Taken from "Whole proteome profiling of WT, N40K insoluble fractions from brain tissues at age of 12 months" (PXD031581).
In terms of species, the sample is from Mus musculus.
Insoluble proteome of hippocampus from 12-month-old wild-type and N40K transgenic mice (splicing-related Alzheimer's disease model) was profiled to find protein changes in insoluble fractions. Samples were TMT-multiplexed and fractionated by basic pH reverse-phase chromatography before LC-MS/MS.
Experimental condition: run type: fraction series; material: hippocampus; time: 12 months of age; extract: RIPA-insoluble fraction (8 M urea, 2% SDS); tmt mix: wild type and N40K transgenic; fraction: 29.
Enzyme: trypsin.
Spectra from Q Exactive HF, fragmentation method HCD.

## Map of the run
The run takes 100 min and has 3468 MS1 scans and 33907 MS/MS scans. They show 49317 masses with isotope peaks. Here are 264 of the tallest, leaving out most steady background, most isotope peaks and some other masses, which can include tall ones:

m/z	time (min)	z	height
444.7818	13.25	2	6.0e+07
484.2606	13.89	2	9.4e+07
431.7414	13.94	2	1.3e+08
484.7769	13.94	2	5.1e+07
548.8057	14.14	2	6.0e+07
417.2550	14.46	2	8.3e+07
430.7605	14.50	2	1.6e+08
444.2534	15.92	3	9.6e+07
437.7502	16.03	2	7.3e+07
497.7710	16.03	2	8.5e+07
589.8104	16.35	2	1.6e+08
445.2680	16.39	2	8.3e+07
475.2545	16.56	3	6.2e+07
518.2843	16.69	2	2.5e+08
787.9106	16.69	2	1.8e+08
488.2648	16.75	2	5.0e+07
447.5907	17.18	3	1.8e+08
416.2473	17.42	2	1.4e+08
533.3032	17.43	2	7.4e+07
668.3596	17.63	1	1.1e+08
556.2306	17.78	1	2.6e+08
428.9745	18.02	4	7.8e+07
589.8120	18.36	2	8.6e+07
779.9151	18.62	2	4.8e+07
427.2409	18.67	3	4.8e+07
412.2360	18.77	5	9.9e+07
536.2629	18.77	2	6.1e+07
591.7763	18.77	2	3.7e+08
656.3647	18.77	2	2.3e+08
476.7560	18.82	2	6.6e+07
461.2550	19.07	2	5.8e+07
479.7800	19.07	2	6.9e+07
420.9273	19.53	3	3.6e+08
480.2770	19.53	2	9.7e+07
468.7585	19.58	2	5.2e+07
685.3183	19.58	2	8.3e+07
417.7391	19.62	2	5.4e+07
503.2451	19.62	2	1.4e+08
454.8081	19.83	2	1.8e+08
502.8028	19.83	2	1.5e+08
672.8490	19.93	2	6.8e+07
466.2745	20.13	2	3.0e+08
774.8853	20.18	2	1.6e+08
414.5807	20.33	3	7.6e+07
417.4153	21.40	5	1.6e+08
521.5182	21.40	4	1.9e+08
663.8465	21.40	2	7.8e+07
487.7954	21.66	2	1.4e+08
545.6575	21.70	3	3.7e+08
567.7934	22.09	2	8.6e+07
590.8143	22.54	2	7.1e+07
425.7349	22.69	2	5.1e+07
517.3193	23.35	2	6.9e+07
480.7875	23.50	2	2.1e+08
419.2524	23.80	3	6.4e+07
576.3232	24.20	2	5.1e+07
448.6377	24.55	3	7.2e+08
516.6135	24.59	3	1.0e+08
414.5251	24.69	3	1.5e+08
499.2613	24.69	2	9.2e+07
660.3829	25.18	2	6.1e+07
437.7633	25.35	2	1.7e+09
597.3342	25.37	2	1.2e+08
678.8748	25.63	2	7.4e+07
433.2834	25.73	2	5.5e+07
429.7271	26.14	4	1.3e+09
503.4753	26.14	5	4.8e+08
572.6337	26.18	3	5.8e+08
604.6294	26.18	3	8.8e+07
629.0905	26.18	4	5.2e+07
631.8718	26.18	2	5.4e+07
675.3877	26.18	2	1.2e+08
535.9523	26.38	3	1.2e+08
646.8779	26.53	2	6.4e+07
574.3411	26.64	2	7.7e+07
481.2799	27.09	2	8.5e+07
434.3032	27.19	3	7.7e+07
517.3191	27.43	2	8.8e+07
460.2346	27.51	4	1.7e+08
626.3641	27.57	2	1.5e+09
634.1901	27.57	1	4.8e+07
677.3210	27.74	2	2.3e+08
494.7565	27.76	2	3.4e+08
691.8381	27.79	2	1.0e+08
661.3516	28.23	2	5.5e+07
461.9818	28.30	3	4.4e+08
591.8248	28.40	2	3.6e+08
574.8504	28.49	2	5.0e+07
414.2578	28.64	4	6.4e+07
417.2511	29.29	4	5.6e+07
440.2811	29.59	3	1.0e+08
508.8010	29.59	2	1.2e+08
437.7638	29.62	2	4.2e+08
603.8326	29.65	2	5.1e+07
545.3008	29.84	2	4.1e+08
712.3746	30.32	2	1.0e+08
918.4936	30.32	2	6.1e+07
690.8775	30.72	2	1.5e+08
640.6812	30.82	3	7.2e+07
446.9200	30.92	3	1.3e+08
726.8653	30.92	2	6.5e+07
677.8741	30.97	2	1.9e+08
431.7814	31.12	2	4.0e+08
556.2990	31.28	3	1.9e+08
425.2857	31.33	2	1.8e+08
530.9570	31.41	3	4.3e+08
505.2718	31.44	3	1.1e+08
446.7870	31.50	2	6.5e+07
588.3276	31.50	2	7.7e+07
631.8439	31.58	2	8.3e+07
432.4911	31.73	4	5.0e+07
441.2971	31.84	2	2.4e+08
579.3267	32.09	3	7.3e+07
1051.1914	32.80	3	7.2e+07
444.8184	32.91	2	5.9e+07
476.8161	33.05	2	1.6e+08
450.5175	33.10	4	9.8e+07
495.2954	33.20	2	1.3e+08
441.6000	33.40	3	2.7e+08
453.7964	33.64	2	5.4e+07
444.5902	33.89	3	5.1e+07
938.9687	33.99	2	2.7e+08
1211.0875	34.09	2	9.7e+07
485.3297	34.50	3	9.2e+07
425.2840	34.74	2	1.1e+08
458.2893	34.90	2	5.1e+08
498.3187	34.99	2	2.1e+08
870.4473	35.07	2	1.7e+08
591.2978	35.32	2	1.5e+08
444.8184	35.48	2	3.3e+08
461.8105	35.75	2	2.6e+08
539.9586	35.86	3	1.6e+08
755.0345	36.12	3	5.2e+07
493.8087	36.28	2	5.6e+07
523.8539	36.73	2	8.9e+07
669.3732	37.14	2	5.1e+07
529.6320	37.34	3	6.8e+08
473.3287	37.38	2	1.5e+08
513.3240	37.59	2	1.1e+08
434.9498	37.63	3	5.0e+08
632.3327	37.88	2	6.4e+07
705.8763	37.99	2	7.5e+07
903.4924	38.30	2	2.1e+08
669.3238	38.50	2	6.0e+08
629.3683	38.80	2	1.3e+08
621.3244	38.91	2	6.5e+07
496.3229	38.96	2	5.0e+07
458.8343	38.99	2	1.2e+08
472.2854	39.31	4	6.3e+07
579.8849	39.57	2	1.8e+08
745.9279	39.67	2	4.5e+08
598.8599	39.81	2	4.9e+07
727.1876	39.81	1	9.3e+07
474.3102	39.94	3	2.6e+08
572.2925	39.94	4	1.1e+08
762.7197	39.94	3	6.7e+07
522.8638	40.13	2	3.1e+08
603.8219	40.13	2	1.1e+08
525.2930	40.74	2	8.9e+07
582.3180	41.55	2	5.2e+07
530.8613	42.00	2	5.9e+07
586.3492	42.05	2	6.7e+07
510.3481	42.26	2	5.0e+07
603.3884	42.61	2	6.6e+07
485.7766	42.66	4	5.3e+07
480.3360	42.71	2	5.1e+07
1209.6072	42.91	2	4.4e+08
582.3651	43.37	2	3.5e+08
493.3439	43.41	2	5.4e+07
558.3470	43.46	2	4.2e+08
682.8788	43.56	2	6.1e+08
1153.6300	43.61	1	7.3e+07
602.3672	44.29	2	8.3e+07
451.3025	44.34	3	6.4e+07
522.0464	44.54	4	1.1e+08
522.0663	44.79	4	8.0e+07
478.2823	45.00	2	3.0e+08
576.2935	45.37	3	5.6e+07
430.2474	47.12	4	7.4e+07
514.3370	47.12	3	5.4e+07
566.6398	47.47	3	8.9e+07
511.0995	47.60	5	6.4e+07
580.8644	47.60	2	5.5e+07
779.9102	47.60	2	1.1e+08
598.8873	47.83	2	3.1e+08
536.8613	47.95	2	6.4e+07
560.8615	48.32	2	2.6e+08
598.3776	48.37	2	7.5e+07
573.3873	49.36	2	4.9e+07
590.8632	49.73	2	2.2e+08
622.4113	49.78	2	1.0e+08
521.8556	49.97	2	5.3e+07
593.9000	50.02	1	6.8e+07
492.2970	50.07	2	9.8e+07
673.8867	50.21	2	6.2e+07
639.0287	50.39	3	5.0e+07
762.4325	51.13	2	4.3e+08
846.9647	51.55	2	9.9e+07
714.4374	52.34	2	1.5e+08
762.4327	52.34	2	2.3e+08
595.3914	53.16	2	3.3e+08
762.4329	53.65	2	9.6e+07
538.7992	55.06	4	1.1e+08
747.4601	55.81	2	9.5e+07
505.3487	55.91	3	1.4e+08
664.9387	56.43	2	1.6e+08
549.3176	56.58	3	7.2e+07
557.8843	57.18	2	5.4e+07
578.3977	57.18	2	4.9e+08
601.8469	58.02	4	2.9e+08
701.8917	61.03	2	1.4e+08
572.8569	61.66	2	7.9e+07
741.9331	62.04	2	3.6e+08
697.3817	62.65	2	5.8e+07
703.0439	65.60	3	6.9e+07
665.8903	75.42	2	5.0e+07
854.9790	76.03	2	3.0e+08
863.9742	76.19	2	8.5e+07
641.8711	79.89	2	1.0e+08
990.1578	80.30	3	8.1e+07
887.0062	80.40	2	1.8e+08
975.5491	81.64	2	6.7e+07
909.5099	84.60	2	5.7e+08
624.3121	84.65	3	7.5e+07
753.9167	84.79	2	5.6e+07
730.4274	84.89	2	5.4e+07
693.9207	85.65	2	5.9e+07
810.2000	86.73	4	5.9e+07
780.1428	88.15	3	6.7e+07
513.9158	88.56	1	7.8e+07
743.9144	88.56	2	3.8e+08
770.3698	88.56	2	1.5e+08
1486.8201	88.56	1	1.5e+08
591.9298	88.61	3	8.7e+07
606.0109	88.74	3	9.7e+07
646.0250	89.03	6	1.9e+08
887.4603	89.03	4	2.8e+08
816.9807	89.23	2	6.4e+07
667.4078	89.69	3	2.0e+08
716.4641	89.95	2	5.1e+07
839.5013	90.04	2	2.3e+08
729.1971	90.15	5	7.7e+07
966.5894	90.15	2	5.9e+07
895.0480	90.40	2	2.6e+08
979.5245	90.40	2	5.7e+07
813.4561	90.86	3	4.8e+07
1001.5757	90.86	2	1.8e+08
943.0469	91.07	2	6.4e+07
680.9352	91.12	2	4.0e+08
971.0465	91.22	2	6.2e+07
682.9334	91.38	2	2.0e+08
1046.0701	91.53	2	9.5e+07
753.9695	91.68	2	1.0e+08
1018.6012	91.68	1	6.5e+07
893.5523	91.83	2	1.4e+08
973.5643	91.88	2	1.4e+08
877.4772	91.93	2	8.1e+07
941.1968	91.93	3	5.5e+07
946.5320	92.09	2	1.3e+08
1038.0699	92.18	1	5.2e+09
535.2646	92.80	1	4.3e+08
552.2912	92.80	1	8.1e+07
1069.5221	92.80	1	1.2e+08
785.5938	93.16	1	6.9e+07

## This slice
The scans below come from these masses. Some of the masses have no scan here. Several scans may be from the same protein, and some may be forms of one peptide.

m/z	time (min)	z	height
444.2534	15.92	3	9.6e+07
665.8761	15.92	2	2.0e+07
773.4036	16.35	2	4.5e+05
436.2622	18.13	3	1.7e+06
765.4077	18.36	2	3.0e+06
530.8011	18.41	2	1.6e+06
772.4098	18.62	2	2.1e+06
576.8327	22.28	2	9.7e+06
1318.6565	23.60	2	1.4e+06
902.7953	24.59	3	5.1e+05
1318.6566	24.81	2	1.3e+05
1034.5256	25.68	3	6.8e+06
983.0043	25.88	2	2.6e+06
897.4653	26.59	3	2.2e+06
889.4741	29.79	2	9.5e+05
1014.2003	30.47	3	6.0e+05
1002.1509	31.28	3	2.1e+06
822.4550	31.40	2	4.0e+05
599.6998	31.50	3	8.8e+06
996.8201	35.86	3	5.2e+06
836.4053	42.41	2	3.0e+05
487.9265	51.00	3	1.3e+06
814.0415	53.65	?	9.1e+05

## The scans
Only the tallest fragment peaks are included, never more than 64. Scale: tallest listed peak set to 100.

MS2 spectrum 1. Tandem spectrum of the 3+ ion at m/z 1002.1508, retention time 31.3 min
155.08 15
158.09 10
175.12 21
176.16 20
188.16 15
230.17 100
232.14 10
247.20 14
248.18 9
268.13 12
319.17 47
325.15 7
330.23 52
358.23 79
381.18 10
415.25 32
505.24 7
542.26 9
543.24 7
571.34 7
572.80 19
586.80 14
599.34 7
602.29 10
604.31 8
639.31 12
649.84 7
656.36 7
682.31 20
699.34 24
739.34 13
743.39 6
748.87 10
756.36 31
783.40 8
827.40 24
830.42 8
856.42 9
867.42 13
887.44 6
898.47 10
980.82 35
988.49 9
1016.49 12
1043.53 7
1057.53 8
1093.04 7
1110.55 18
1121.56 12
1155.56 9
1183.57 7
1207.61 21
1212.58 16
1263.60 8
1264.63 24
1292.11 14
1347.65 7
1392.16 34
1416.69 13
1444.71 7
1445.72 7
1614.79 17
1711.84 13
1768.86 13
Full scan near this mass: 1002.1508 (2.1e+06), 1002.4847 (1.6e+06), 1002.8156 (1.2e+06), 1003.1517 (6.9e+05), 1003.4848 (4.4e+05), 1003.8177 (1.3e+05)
Leading candidate: [+229.1629]-QGPSGSSGERGPP[+15.9949]GPM[+15.9949]GPP[+15.9949]GLAGPPGESGR - 45%; [+229.1629]-QGPSGSSGERGPP[+15.9949]GP[+15.9949]MGPP[+15.9949]GLAGPPGESGR - 20%
Assignments (top candidate):
230.17  intact tag
358.23  b1
330.23  a1
319.17  y3
980.82  p-CH4SO+++
415.25  b2
756.36  y8
699.34  y7
827.40  y9
1264.63  y14
175.12  y1
1207.61  y13
682.31  y7-NH3
1110.55  y12
1614.79  y18-CH4SO
1212.58  b11-NH3
155.08  internal-GP
586.80  b10++
1711.84  y19-CH4SO
739.34  y8-NH3
1768.86  y20-CH4SO
1016.49  b9
268.13  internal-GPP[+15.9949]
232.14  y2
381.18  internal-PPGE
602.29  y6
158.09  y1-NH3
748.87  b14++
988.49  a9
1155.56  b10-NH3
604.31  y13++
830.42  b7
1445.72  y16-CH4SO isotope
1444.71  y16-CH4SO
505.24  y5
599.34  b4
571.34  a4
656.36  b5
325.15  internal-GPP[+15.9949]G
887.44  b8
743.39  b6

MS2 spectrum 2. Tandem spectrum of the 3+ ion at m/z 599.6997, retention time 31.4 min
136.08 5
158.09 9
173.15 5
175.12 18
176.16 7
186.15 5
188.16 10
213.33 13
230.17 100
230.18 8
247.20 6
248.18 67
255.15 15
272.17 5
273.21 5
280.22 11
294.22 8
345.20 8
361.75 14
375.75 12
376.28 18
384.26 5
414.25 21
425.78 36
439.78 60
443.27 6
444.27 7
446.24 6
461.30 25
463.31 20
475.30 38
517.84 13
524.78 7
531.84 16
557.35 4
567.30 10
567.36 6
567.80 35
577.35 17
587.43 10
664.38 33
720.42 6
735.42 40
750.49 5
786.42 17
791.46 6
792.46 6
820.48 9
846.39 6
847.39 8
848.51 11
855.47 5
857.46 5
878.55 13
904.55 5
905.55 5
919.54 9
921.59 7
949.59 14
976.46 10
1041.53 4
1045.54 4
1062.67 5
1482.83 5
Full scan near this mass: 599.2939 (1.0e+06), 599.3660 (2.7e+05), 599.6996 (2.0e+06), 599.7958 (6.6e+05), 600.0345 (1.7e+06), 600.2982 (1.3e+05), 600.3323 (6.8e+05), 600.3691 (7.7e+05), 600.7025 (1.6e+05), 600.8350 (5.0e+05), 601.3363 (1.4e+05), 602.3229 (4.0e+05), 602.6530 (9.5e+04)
Leading candidate: [+229.1629]-K[+229.1629]YQAIASNSK[+229.1629] - 99%
Assignments:
230.17  intact tag
439.78  b3++
735.42  y5
475.30  b4++
664.38  y4
463.31  y2
376.28  y1
577.35  y3
531.84  b5++
949.59  b4
878.55  b3
375.75  b2++
848.51  y6
587.43  b1
919.54  y7
294.22  b1++
921.59  a4
567.36  b6++
1062.67  b5
750.49  b2
136.08  immonium Y

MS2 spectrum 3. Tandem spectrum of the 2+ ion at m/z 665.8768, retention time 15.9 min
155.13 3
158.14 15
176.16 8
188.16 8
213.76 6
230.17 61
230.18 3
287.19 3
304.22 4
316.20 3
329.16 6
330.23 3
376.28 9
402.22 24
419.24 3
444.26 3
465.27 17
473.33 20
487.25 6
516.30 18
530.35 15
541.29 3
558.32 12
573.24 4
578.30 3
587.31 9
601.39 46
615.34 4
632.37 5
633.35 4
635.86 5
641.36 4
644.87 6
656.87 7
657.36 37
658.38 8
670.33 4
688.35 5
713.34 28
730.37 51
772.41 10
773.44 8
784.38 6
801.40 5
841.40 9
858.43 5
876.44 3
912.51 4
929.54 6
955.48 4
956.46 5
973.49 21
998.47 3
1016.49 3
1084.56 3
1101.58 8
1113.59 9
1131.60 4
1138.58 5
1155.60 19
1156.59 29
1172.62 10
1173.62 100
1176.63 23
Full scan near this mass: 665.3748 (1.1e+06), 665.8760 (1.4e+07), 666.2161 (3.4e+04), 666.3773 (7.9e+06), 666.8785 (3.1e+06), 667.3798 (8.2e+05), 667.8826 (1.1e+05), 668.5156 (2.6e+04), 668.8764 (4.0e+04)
Leading candidate: [+229.1629]-GDRGDAGPK[+229.1629] - 99%
Assignments:
230.17  intact tag
730.37  b5
601.39  y4
657.36  p-NH3++
713.34  b5-NH3
402.22  b2
473.33  y2
465.27  y7++
530.35  y3
558.32  b3
841.40  b7-NH3
376.28  y1
773.44  y6
656.87  p-H2O++
329.16  internal-DRG
784.38  b6-NH3
929.54  y7
858.43  b7
801.40  b6
615.34  b4
955.48  b8
912.51  y7-NH3
287.19  b1
541.29  b3-NH3

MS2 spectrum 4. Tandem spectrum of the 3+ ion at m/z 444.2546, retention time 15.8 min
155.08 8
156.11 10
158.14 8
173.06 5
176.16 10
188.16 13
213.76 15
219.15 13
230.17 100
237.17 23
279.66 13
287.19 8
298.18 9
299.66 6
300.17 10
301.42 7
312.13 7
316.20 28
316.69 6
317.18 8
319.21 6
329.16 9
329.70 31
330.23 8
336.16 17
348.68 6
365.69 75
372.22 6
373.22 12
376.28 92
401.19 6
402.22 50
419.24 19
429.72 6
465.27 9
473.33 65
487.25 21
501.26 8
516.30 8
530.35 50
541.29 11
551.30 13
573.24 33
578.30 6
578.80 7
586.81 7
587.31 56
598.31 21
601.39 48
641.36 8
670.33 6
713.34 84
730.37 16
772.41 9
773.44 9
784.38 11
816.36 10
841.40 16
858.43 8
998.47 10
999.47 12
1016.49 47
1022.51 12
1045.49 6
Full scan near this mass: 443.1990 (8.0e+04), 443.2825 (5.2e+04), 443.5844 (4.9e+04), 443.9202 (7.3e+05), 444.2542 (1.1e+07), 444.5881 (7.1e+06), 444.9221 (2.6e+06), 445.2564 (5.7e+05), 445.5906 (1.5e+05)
The same neutral mass as scan 3, at another charge and at about the same time. The peaks in common include that scan's b5, b7, y1, y2, y3, y4, y6 and y7++.
Leading candidate: [+229.1629]-GDRGDAGPK[+229.1629] - 99%
Assignments:
230.17  intact tag
376.28  y1
713.34  b5-NH3
365.69  b5++
473.33  y2
530.35  y3
402.22  b2
601.39  y4
237.17  y2++
598.31  b4-NH3
841.40  b7-NH3
730.37  b5
279.66  b3++
541.29  b3-NH3
784.38  b6-NH3
329.16  internal-DRG
465.27  y7++
773.44  y6
858.43  b7
155.08  internal-GP
287.19  b1
429.72  b7++
299.66  b4-NH3++
173.06  internal-GD

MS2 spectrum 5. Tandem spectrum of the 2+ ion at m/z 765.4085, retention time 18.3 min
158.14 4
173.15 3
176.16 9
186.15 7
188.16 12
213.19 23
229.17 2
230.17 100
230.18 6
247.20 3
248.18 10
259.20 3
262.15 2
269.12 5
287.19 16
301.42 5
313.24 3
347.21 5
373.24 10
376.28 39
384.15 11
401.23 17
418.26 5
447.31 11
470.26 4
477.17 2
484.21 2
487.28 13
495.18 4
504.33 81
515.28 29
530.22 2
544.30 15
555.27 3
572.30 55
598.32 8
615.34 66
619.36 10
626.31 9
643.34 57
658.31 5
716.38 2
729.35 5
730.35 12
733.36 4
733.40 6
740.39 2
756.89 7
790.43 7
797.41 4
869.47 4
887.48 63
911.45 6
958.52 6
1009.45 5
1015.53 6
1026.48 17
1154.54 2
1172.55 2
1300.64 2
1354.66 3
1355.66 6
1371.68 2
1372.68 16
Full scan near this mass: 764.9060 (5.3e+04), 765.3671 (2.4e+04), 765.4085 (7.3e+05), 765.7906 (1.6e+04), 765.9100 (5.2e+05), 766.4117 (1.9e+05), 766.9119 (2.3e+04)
Leading candidate: [+229.1629]-GNNGAPGNDGAK[+229.1629] - 99%
Assignments:
230.17  intact tag
504.33  y3
615.34  a5
887.48  y7
643.34  b5
572.30  b4
376.28  y1
515.28  b3
401.23  b2
1026.48  b9
287.19  b1
544.30  a4
487.28  a3
447.31  y2
384.15  internal-PGND
373.24  a2
619.36  y4
626.31  b5-NH3
756.89  p-NH3++
790.43  y6
1015.53  y9
958.52  y8
911.45  b8
733.40  y5
269.12  internal-PGN
1009.45  b9-NH3
797.41  b7
869.47  y7-H2O
555.27  b4-NH3
259.20  a1
1154.54  b11
716.38  y5-NH3
740.39  b6

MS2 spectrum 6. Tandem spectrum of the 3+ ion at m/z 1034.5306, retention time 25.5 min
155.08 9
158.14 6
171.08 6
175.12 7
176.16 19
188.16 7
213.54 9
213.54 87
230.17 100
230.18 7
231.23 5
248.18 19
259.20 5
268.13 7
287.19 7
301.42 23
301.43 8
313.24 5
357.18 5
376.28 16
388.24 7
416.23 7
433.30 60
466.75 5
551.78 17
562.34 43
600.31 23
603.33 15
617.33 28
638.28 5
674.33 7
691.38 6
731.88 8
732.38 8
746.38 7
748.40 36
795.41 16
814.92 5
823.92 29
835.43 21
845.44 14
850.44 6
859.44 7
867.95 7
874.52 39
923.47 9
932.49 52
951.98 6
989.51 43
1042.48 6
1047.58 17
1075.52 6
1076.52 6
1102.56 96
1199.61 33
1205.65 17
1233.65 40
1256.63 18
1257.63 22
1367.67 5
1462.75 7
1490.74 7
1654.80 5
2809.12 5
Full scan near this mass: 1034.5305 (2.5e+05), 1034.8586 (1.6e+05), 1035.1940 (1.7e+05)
Leading candidate: no confident match

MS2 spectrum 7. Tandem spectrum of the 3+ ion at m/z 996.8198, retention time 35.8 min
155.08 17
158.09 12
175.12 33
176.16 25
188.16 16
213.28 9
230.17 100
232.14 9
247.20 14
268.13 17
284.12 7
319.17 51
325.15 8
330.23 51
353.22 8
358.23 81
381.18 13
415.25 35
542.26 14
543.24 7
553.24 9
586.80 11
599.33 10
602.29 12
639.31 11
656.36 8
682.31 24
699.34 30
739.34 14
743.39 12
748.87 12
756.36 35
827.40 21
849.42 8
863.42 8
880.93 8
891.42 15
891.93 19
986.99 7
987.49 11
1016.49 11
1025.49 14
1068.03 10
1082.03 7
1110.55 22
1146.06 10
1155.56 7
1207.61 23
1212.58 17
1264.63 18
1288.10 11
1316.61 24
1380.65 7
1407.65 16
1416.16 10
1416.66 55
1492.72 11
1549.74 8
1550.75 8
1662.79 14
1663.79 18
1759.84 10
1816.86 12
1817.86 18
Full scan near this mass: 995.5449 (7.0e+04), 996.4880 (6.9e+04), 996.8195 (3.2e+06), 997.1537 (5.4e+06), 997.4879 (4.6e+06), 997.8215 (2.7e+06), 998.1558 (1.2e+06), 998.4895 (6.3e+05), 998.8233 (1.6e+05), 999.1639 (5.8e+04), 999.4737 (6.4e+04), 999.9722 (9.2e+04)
Leading candidate: [+229.1629]-QGPSGSSGERGPP[+15.9949]GPMGPP[+15.9949]GLAGPPGESGR - 75%
Assignments:
230.17  intact tag
358.23  b1
319.17  y3
330.23  a1
756.36  y8
415.25  b2
175.12  y1
699.34  y7
682.31  y7-NH3
1207.61  y13
1110.55  y12
827.40  y9
891.93  b17++ isotope
1264.63  y14
1817.86  y20 isotope
1663.79  y18 isotope
268.13  internal-GPP[+15.9949]
155.08  internal-GP
1212.58  b11-NH3
891.42  b17++
1662.79  y18
739.34  y8-NH3
381.18  internal-PPGE
602.29  y6
743.39  b6
748.87  b14++
1816.86  y20
158.09  y1-NH3
987.49  y21++ isotope
586.80  b10++
1492.72  y16
1016.49  b9
1759.84  y19
599.33  b4
232.14  y2
553.24  internal-PP[+15.9949]GPMG
1550.75  y17 isotope
325.15  internal-GPP[+15.9949]G
1549.74  y17
656.36  b5
284.12  internal-PGE
1155.56  b10-NH3
986.99  y21++

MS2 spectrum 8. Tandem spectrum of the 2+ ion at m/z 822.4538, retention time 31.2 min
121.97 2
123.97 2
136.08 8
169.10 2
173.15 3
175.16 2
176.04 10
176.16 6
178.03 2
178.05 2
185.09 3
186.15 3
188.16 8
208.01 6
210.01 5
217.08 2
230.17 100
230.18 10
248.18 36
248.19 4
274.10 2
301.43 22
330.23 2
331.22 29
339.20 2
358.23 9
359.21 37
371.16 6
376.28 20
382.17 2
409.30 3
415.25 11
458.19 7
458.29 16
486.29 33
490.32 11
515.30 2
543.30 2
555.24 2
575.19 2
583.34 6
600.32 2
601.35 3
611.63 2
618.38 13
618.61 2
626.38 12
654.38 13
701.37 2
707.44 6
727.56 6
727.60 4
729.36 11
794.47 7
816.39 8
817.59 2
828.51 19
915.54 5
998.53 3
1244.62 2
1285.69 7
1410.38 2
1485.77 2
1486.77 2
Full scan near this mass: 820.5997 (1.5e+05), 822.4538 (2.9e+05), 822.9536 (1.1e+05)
Leading candidate: [+229.1629]-EPSGESPIQNK[+229.1629] - 99%
Assignments:
230.17  intact tag
359.21  b1
331.22  a1
376.28  y1
828.51  y5
618.38  y3
490.32  y2
729.36  b5
816.39  b6
1285.69  y10
458.19  internal-PSGES
371.16  internal-PSGE
915.54  y6
601.35  y3-NH3
701.37  a5
274.10  internal-SGE
600.32  b4
555.24  internal-PSGESP
515.30  a3
543.30  b3
339.20  internal-PIQ

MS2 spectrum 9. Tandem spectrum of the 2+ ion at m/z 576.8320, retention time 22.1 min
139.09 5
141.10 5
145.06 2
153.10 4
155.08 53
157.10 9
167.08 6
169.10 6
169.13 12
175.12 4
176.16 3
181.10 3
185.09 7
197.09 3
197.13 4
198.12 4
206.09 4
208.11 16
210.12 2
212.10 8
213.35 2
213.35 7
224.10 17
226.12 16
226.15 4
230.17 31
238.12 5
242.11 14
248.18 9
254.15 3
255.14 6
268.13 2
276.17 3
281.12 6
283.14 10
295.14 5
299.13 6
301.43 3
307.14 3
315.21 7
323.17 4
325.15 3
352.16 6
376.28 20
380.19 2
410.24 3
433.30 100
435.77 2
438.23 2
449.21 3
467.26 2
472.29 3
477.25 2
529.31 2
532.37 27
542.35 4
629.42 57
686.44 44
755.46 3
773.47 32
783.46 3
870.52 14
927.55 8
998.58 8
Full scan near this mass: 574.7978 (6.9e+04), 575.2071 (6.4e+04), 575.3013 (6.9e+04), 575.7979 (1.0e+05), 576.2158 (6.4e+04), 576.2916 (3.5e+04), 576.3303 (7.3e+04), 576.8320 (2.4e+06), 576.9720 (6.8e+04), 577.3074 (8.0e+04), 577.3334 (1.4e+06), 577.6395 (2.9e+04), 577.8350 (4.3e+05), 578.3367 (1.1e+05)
Leading candidate: GPAGPSGPVGK[+229.1629] - 99%
Assignments:
433.30  y2
629.42  y4
155.08  b2
686.44  y5
773.47  y6
230.17  intact tag
532.37  y3
376.28  y1
224.10  internal-GPS-H2O
208.11  b3-H2O
226.12  b3
242.11  internal-GPS
870.52  y7
169.13  internal-PV-CO
283.14  b4
157.10  internal-VG
998.58  y9
927.55  y8
185.09  internal-PS
299.13  internal-GPSG
167.08  internal-PS-H2O
255.14  a4
169.10  internal-PA
141.10  internal-PA-CO
198.12  a3
323.17  internal-PAGP
197.13  internal-PV
449.21  b6-H2O
254.15  internal-GPV
755.46  y6-H2O
380.19  b5
435.77  y7++
438.23  internal-PSGPV
145.06  internal-SG

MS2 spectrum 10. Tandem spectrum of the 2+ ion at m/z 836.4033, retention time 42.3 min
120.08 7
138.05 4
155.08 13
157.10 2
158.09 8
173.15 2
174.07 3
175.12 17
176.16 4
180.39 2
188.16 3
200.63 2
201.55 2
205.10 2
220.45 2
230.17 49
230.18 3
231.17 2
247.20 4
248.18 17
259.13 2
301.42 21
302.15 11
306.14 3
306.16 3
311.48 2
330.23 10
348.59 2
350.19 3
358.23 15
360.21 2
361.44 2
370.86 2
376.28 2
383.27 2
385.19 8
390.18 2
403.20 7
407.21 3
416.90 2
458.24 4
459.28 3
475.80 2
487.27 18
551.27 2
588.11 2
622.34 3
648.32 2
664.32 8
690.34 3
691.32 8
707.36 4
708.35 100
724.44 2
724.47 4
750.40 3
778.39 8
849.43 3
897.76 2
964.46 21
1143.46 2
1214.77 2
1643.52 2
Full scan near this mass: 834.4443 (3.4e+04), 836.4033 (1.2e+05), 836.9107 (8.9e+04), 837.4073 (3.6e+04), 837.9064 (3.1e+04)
Leading candidate: [+229.1629]-QEYGAADPGFTMR - 99%
Assignments:
708.35  y6
230.17  intact tag
964.46  b7
487.27  b2
175.12  y1
358.23  b1
155.08  internal-PG
302.15  internal-PGF
330.23  a1
158.09  y1-NH3
691.32  y6-NH3
778.39  b5
120.08  immonium F
403.20  internal-PGFT
707.36  b4
306.14  internal-GFT
306.16  y2
459.28  a2
849.43  b6
750.40  a5
407.21  y3
622.34  a3
390.18  y3-NH3

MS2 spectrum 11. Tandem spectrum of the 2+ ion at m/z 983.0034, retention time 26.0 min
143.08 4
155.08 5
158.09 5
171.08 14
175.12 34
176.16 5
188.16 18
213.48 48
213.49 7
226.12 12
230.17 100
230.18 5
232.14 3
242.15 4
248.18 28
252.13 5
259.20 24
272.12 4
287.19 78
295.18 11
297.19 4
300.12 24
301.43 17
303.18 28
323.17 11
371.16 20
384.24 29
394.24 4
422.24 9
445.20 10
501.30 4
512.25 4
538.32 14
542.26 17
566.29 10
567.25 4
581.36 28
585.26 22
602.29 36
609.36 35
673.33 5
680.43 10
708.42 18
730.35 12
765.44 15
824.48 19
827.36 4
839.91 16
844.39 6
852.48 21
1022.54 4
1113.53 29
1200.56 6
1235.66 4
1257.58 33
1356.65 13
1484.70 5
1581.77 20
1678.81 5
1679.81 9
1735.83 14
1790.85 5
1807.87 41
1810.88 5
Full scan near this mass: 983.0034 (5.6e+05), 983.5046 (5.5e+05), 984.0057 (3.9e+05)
Leading candidate: [+229.1629]-GPPGAVGSP[+15.9949]GVNGAP[+15.9949]GEAGR - 75%
Assignments:
230.17  intact tag
287.19  b1
602.29  y6
609.36  b5
175.12  y1
1257.58  y14
1113.53  y12
384.24  b2
581.36  a5
303.18  y3
300.12  internal-P[+15.9949]GE
259.20  a1
585.26  y6-NH3
852.48  b8
371.16  internal-AP[+15.9949]GE
1581.77  y18
824.48  a8
708.42  b6
839.91  y19++
765.44  b7
538.32  b4
171.08  internal-P[+15.9949]G
1356.65  y15
226.12  internal-PGA
730.35  y8
323.17  internal-PPGA
680.43  a6
422.24  internal-PPGAV
1679.81  y19 isotope
1200.56  y13
844.39  y9
1484.70  y17
158.09  y1-NH3
252.13  internal-PPG
673.33  y7
1678.81  y19
155.08  internal-PG
827.36  y9-NH3
1022.54  b10
1235.66  b12
512.25  internal-P[+15.9949]GVNGA
143.08  internal-P[+15.9949]G-CO
232.14  y2

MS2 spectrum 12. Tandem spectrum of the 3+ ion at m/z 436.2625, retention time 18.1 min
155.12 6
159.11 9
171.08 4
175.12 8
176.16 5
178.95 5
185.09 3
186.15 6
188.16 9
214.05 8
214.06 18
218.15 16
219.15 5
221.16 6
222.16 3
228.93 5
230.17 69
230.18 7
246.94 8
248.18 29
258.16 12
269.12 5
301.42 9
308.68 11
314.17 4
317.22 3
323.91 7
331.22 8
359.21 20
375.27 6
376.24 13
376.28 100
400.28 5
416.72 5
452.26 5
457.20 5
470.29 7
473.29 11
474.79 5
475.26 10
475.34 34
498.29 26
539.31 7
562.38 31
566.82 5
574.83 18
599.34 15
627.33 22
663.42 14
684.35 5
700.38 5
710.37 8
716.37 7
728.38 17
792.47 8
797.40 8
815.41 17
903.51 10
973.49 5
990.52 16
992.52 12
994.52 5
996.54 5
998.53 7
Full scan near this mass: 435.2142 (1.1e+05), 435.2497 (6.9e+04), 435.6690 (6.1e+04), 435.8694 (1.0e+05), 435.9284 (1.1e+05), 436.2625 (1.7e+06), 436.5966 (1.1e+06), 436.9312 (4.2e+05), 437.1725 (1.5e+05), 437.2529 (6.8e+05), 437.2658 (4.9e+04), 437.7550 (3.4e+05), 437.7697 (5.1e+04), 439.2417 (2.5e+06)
Leading candidate: [+229.1629]-ERETSVK[+229.1629] - 99%
Assignments:
376.28  y1
230.17  intact tag
475.34  y2
562.38  y3
498.29  b2-NH3
627.33  b3-NH3
359.21  b1
815.41  b5-NH3
728.38  b4-NH3
663.42  y4
258.16  b2++
331.22  a1
792.47  y5
474.79  y6++
416.72  b5++
314.17  b3-NH3++

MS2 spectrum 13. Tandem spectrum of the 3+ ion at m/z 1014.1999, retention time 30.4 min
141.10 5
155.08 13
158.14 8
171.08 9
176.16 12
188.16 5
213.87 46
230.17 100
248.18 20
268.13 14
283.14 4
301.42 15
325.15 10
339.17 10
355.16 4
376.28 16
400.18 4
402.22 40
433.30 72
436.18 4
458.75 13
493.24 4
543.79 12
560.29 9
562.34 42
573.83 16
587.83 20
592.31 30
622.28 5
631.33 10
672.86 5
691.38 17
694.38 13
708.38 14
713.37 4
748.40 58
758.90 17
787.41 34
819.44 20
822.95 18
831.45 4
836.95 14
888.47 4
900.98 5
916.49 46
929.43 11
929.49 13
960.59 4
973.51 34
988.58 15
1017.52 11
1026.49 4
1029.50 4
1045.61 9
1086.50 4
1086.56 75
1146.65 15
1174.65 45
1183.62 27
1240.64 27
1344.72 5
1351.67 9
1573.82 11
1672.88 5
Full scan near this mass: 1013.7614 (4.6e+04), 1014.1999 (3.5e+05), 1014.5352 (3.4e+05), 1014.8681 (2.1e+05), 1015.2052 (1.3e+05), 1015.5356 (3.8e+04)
Leading candidate: [+229.1629]-GDTGAK[+229.1629]GEP[+15.9949]GATGVQGPP[+15.9949]GPAGEEGK[+229.1629] - 75%
Assignments:
230.17  intact tag
1086.56  y9
433.30  y2
748.40  y5
916.49  y7
1174.65  b8
562.34  y3
402.22  b2
973.51  y8
787.41  b13++
592.31  y10++
1183.62  y10
1240.64  y11
819.44  y6
587.83  b8++
758.90  b12++
691.38  y4
376.28  y1
1146.65  a8
988.58  b6
268.13  internal-GPP[+15.9949]
836.95  b14++
708.38  b11++
929.49  b16++
155.08  internal-GP
458.75  y7++
543.79  y9++
1573.82  b13
325.15  internal-GPP[+15.9949]G
631.33  b5
339.17  internal-P[+15.9949]GPA
1045.61  b7
171.08  internal-P[+15.9949]G
1351.67  y12-NH3
560.29  b4
900.98  b15++
1672.88  b14
1344.72  b10
672.86  b10++
283.14  internal-QGP
493.24  internal-PP[+15.9949]GPAG
355.16  internal-PAGE
400.18  internal-P[+15.9949]GATG
960.59  a6

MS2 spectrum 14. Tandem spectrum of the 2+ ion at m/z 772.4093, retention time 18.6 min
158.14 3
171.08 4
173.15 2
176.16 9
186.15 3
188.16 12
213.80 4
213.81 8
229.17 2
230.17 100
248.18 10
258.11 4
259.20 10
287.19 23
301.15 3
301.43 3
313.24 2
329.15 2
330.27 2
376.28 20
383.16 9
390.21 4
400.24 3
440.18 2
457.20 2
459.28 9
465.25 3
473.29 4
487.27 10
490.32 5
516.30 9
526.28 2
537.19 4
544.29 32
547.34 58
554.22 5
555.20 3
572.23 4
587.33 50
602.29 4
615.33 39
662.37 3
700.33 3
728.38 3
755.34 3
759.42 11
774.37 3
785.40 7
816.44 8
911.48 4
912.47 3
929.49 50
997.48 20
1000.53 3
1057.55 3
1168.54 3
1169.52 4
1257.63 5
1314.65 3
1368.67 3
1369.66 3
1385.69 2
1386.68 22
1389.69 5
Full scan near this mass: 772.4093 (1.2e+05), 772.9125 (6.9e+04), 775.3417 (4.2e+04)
Leading candidate: [+229.1629]-GP[+15.9949]SGAP[+15.9949]GPDGNK[+229.1629] - 90%
Assignments:
230.17  intact tag
547.34  y3
929.49  y7
587.33  a5
615.33  b5
544.29  b4
287.19  b1
997.48  b9
376.28  y1
759.42  y5
259.20  a1
487.27  b3
383.16  internal-P[+15.9949]GPD
516.30  a4
459.28  a3
816.44  y6
785.40  b7
554.22  internal-P[+15.9949]GPDGN
490.32  y2
1257.63  y11
258.11  internal-P[+15.9949]SG
911.48  y7-H2O
473.29  y2-NH3
171.08  internal-P[+15.9949]G
1168.54  b11
662.37  y4
465.25  y7++
1057.55  y9
912.47  y7-NH3
728.38  b6
1000.53  y8
400.24  b2
526.28  b4-H2O
440.18  internal-P[+15.9949]GPDG
329.15  internal-P[+15.9949]SGA

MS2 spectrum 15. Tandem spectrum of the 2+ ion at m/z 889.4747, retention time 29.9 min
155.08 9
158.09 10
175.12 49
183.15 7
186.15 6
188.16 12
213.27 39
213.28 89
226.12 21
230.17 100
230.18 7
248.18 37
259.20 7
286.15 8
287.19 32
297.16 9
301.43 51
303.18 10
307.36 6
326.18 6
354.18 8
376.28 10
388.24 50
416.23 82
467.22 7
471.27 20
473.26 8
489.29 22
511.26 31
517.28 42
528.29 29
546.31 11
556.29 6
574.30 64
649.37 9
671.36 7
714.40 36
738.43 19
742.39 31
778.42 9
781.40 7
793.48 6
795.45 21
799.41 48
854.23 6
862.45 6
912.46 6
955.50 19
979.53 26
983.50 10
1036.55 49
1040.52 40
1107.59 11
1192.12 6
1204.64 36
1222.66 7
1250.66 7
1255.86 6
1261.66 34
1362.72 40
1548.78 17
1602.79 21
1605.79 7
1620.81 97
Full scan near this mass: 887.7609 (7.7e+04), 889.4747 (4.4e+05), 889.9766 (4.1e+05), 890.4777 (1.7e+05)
Leading candidate: [+229.1629]-GETGPAGP[+15.9949]AGPIGPAGAR - 90%
Assignments:
230.17  intact tag
416.23  b2
574.30  b4
388.24  a2
1036.55  y12
175.12  y1
799.41  b7
517.28  b3
1362.72  y16
1040.52  b10
714.40  a6
1204.64  y14
1261.66  y15
287.19  b1
511.26  y6-NH3
742.39  b6
528.29  y6
979.53  y11
489.29  a3
795.45  y9
226.12  internal-GPA
471.27  y5
955.50  a9
738.43  y8
546.31  a4
1107.59  y13
983.50  b9
303.18  y3
158.09  y1-NH3
155.08  internal-GP
297.16  internal-PAGA
778.42  y9-NH3
286.15  y3-NH3
1222.66  a12
671.36  b5
259.20  a1
781.40  b7-H2O
467.22  internal-PAGP[+15.9949]AG
1250.66  b12
912.46  b8
556.29  b4-H2O

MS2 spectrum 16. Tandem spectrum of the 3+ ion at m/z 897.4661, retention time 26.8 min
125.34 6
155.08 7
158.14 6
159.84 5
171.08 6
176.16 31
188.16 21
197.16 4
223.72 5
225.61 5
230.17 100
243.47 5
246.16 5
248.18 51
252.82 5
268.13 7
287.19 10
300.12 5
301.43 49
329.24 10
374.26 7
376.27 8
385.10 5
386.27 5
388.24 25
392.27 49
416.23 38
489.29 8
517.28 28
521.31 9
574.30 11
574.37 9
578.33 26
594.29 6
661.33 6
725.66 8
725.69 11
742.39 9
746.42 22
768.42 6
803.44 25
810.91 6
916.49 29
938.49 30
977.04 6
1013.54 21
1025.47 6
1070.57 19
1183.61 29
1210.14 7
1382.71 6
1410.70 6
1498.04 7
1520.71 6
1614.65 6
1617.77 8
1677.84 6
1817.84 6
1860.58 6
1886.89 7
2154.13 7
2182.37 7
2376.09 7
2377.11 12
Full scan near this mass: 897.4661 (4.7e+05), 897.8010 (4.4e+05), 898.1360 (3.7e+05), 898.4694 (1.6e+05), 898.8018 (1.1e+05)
Leading candidate: no peptide assigned

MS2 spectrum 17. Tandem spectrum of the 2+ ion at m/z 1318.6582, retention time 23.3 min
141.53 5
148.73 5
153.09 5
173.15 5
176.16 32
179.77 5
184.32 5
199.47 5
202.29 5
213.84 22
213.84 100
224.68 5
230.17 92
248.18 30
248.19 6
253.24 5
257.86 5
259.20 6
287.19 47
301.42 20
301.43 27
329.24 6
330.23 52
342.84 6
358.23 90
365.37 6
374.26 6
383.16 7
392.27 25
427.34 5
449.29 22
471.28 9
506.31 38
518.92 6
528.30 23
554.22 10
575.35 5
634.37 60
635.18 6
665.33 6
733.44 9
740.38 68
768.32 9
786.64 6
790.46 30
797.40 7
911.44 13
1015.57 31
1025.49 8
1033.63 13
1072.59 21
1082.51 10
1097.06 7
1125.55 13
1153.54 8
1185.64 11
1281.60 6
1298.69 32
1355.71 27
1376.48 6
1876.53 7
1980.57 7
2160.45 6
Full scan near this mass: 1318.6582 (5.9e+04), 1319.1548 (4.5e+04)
Leading candidate: none found

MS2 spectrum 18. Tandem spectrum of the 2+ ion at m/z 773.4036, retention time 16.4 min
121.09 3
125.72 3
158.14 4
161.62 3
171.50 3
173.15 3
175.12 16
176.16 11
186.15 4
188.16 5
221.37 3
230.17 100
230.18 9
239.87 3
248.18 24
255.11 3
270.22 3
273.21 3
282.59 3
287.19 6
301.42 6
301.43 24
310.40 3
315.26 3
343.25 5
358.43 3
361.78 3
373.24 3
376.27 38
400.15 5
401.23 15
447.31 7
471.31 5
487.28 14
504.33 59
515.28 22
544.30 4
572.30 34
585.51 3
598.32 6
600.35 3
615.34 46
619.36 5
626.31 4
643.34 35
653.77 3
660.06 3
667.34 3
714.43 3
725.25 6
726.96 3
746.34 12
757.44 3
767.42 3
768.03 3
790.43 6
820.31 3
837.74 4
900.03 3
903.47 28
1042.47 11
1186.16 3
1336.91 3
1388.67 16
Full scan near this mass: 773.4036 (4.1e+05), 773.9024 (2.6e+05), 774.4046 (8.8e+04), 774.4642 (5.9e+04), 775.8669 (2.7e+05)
Relative to scan 5, the neutral mass is about 15.99 Da heavier. Shared peaks include scan 5's b3, b4, b5, y1, y2, y3, y4 and y6. Shifted by that mass: scan 5's b9 to 1042.47, y7 to 903.47.
Leading candidate: [+229.1629]-GNNGAP[+15.9949]GNDGAK[+229.1629] - 90%
Assignments:
230.17  intact tag
504.33  y3
615.34  a5
376.27  y1
643.34  b5
572.30  b4
903.47  y7
515.28  b3
401.23  b2
487.28  a3
1042.47  b9
447.31  y2
287.19  b1
790.43  y6
400.15  internal-P[+15.9949]GND
619.36  y4
626.31  b5-NH3
544.30  a4
373.24  a2

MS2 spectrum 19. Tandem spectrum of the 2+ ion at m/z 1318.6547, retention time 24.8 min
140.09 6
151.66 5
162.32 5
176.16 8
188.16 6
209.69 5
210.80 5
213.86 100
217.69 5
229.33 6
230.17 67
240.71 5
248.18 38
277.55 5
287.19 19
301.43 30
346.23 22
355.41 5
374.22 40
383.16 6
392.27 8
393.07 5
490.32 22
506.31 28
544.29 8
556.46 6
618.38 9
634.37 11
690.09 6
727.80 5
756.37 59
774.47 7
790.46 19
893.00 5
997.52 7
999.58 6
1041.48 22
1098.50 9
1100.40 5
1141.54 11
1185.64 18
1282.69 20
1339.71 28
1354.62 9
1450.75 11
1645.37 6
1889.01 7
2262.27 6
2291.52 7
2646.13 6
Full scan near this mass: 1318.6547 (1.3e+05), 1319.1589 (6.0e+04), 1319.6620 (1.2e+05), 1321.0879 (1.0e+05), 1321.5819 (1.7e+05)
Leading candidate: none found

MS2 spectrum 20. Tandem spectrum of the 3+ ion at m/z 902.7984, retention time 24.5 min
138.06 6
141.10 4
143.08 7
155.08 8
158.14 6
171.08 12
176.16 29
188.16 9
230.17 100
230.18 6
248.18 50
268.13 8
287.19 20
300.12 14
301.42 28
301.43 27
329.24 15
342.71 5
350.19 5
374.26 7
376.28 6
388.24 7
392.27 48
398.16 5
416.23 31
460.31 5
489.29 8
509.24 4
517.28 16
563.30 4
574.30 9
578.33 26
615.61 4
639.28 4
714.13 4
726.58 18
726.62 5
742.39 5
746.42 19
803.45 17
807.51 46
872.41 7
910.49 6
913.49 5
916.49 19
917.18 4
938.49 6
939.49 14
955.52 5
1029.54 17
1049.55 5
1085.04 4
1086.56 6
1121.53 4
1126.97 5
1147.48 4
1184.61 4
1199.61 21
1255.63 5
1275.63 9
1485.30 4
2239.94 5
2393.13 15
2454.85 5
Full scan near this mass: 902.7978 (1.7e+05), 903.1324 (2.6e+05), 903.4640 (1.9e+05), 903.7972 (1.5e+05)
Leading candidate: [+229.1629]-GETGPAGRP[+15.9949]GEVGPP[+15.9949]GP[+15.9949]P[+15.9949]GP[+15.9949]AGEK[+229.1629] - 70%
Assignments:
230.17  intact tag
416.23  b2
1199.61  y10
287.19  b1
916.49  y7
746.42  y5
803.45  y6
1029.54  y8
517.28  b3
300.12  internal-P[+15.9949]GE
574.30  b4
268.13  internal-GPP[+15.9949]
489.29  a3
388.24  a2
1086.56  y9
938.49  b8-NH3
376.28  y1
742.39  b6
955.52  b8
563.30  b10++

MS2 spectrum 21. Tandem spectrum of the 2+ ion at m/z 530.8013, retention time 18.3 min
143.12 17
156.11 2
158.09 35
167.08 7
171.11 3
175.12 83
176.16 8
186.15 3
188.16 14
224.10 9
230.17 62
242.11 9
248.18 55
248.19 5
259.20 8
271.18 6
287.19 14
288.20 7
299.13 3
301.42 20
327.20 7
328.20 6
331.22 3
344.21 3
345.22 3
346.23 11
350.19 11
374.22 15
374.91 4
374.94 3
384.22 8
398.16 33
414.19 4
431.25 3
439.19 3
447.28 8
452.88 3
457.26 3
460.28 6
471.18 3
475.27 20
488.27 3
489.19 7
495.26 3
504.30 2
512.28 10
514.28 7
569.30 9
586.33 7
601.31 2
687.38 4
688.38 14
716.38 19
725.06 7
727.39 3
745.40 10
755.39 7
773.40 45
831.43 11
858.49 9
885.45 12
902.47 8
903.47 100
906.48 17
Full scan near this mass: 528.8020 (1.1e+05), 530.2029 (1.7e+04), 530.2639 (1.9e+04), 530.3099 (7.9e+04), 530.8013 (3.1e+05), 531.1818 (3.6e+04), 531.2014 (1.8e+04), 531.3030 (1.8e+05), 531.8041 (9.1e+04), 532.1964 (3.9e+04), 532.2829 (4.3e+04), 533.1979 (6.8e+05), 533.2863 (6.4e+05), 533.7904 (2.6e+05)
Leading candidate: [+229.1629]-GSTGP[+15.9949]AGIR - 75%
Assignments:
175.12  y1
230.17  intact tag
773.40  b7
158.09  y1-NH3
475.27  b3
716.38  b6
374.22  b2
287.19  b1
688.38  a6
346.23  a2
745.40  a7
512.28  y5-NH3
569.30  y6-NH3
242.11  internal-GP[+15.9949]A
447.28  a3
259.20  a1
755.39  b7-H2O
514.28  b4-H2O
288.20  y2
586.33  y6
328.20  y3-NH3
271.18  y2-NH3
687.38  y7
345.22  y3
299.13  internal-GP[+15.9949]AG
457.26  b3-H2O

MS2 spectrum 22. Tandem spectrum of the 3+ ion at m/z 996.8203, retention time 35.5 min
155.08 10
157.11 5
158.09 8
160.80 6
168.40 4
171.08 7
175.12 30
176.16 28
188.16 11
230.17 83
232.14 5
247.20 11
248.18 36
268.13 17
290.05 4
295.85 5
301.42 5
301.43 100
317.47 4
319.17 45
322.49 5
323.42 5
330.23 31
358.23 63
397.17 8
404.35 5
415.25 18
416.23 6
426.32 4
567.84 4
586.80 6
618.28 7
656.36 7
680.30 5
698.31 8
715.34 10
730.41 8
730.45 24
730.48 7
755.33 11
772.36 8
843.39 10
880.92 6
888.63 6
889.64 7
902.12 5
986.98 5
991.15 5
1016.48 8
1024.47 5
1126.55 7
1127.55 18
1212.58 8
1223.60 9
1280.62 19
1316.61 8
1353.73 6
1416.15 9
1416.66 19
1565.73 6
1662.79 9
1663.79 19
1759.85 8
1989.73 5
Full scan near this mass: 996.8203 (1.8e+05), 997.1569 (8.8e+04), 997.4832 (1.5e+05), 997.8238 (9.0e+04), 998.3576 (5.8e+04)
Leading candidate: [+229.1629]-QGPSGSSGERGPPGPMGPP[+15.9949]GLAGPP[+15.9949]GESGR - 70%
Assignments:
230.17  intact tag
358.23  b1
319.17  y3
330.23  a1
175.12  y1
1280.62  y14
415.25  b2
268.13  internal-GPP[+15.9949]
755.33  y8-NH3
715.34  y7
843.39  y9
155.08  internal-GP
1662.79  y18
1223.60  y13
1212.58  b11-NH3
158.09  y1-NH3
698.31  y7-NH3
772.36  y8
1759.85  y19
397.17  internal-PP[+15.9949]GE
1016.48  b9
1126.55  y12
618.28  y6
171.08  internal-P[+15.9949]G
656.36  b5
586.80  b10++
1565.73  y17
986.98  y21++
991.15  p-NH3+++
157.11  y1-H2O
232.14  y2

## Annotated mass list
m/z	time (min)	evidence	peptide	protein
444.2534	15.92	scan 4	[+229.1629]-GDRGDAGPK[+229.1629]	Col1a1
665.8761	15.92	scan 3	[+229.1629]-GDRGDAGPK[+229.1629]	Col1a1
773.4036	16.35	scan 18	[+229.1629]-GNNGAP[+15.9949]GNDGAK[+229.1629]	Col1a1
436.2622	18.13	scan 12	[+229.1629]-ERETSVK[+229.1629]	Lmo7
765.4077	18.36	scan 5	[+229.1629]-GNNGAPGNDGAK[+229.1629]	Col1a1
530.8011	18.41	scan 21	[+229.1629]-GSTGP[+15.9949]AGIR (uncertain)	Col1a2, if the peptide is right
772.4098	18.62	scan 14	[+229.1629]-GP[+15.9949]SGAP[+15.9949]GPDGNK[+229.1629]	Col1a2
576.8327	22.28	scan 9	GPAGPSGPVGK[+229.1629]	Col1a2
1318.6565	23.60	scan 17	unknown	-
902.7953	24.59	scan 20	[+229.1629]-GETGPAGRP[+15.9949]GEVGPP[+15.9949]GP[+15.9949]P[+15.9949]GP[+15.9949]AGEK[+229.1629] (uncertain)	Col1a1, if the peptide is right
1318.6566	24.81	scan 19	unknown	-
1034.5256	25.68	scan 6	unknown	-
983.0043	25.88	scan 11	[+229.1629]-GPPGAVGSP[+15.9949]GVNGAP[+15.9949]GEAGR (uncertain)	Col1a2, if the peptide is right
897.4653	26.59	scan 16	unknown	-
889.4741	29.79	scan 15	[+229.1629]-GETGPAGP[+15.9949]AGPIGPAGAR	Col1a1
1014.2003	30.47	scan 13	[+229.1629]-GDTGAK[+229.1629]GEP[+15.9949]GATGVQGPP[+15.9949]GPAGEEGK[+229.1629] (uncertain)	Col1a1, if the peptide is right
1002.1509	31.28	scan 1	[+229.1629]-QGPSGSSGERGPP[+15.9949]GPM[+15.9949]GPP[+15.9949]GLAGPPGESGR (only a guess)	Col1a1, if the peptide is right
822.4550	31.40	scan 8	[+229.1629]-EPSGESPIQNK[+229.1629]	Erlin1
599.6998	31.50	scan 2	[+229.1629]-K[+229.1629]YQAIASNSK[+229.1629]	Erlin1
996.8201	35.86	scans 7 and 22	[+229.1629]-QGPSGSSGERGPP[+15.9949]GPMGPP[+15.9949]GLAGPPGESGR (uncertain)	Col1a1, if the peptide is right
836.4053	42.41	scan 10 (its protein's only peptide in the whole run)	[+229.1629]-QEYGAADPGFTMR	Lrch2 (rests on one peptide)
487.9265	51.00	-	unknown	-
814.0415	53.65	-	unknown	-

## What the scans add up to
- Scans 2 and 8: 2 peptides of Erlin-1 (Erlin1, Q91X78). These scans cover residues 287-296 and 334-344 of its 348 residues.
- Scans 3, 4, 5, 15 and 18: 3 peptides of Collagen alpha-1(I) chain (Col1a1, P11087). These scans cover residues 687-698, 732-740 and 1056-1073 of its 1453 residues. Scans 1, 7, 13, 20 and 22 may belong here too.
- Scans 9 and 14: 2 peptides of Collagen alpha-2(I) chain (Col1a2, Q01149). These scans cover residues 616-627 and 1060-1070 of its 1372 residues. Scans 11 and 21 may belong here too.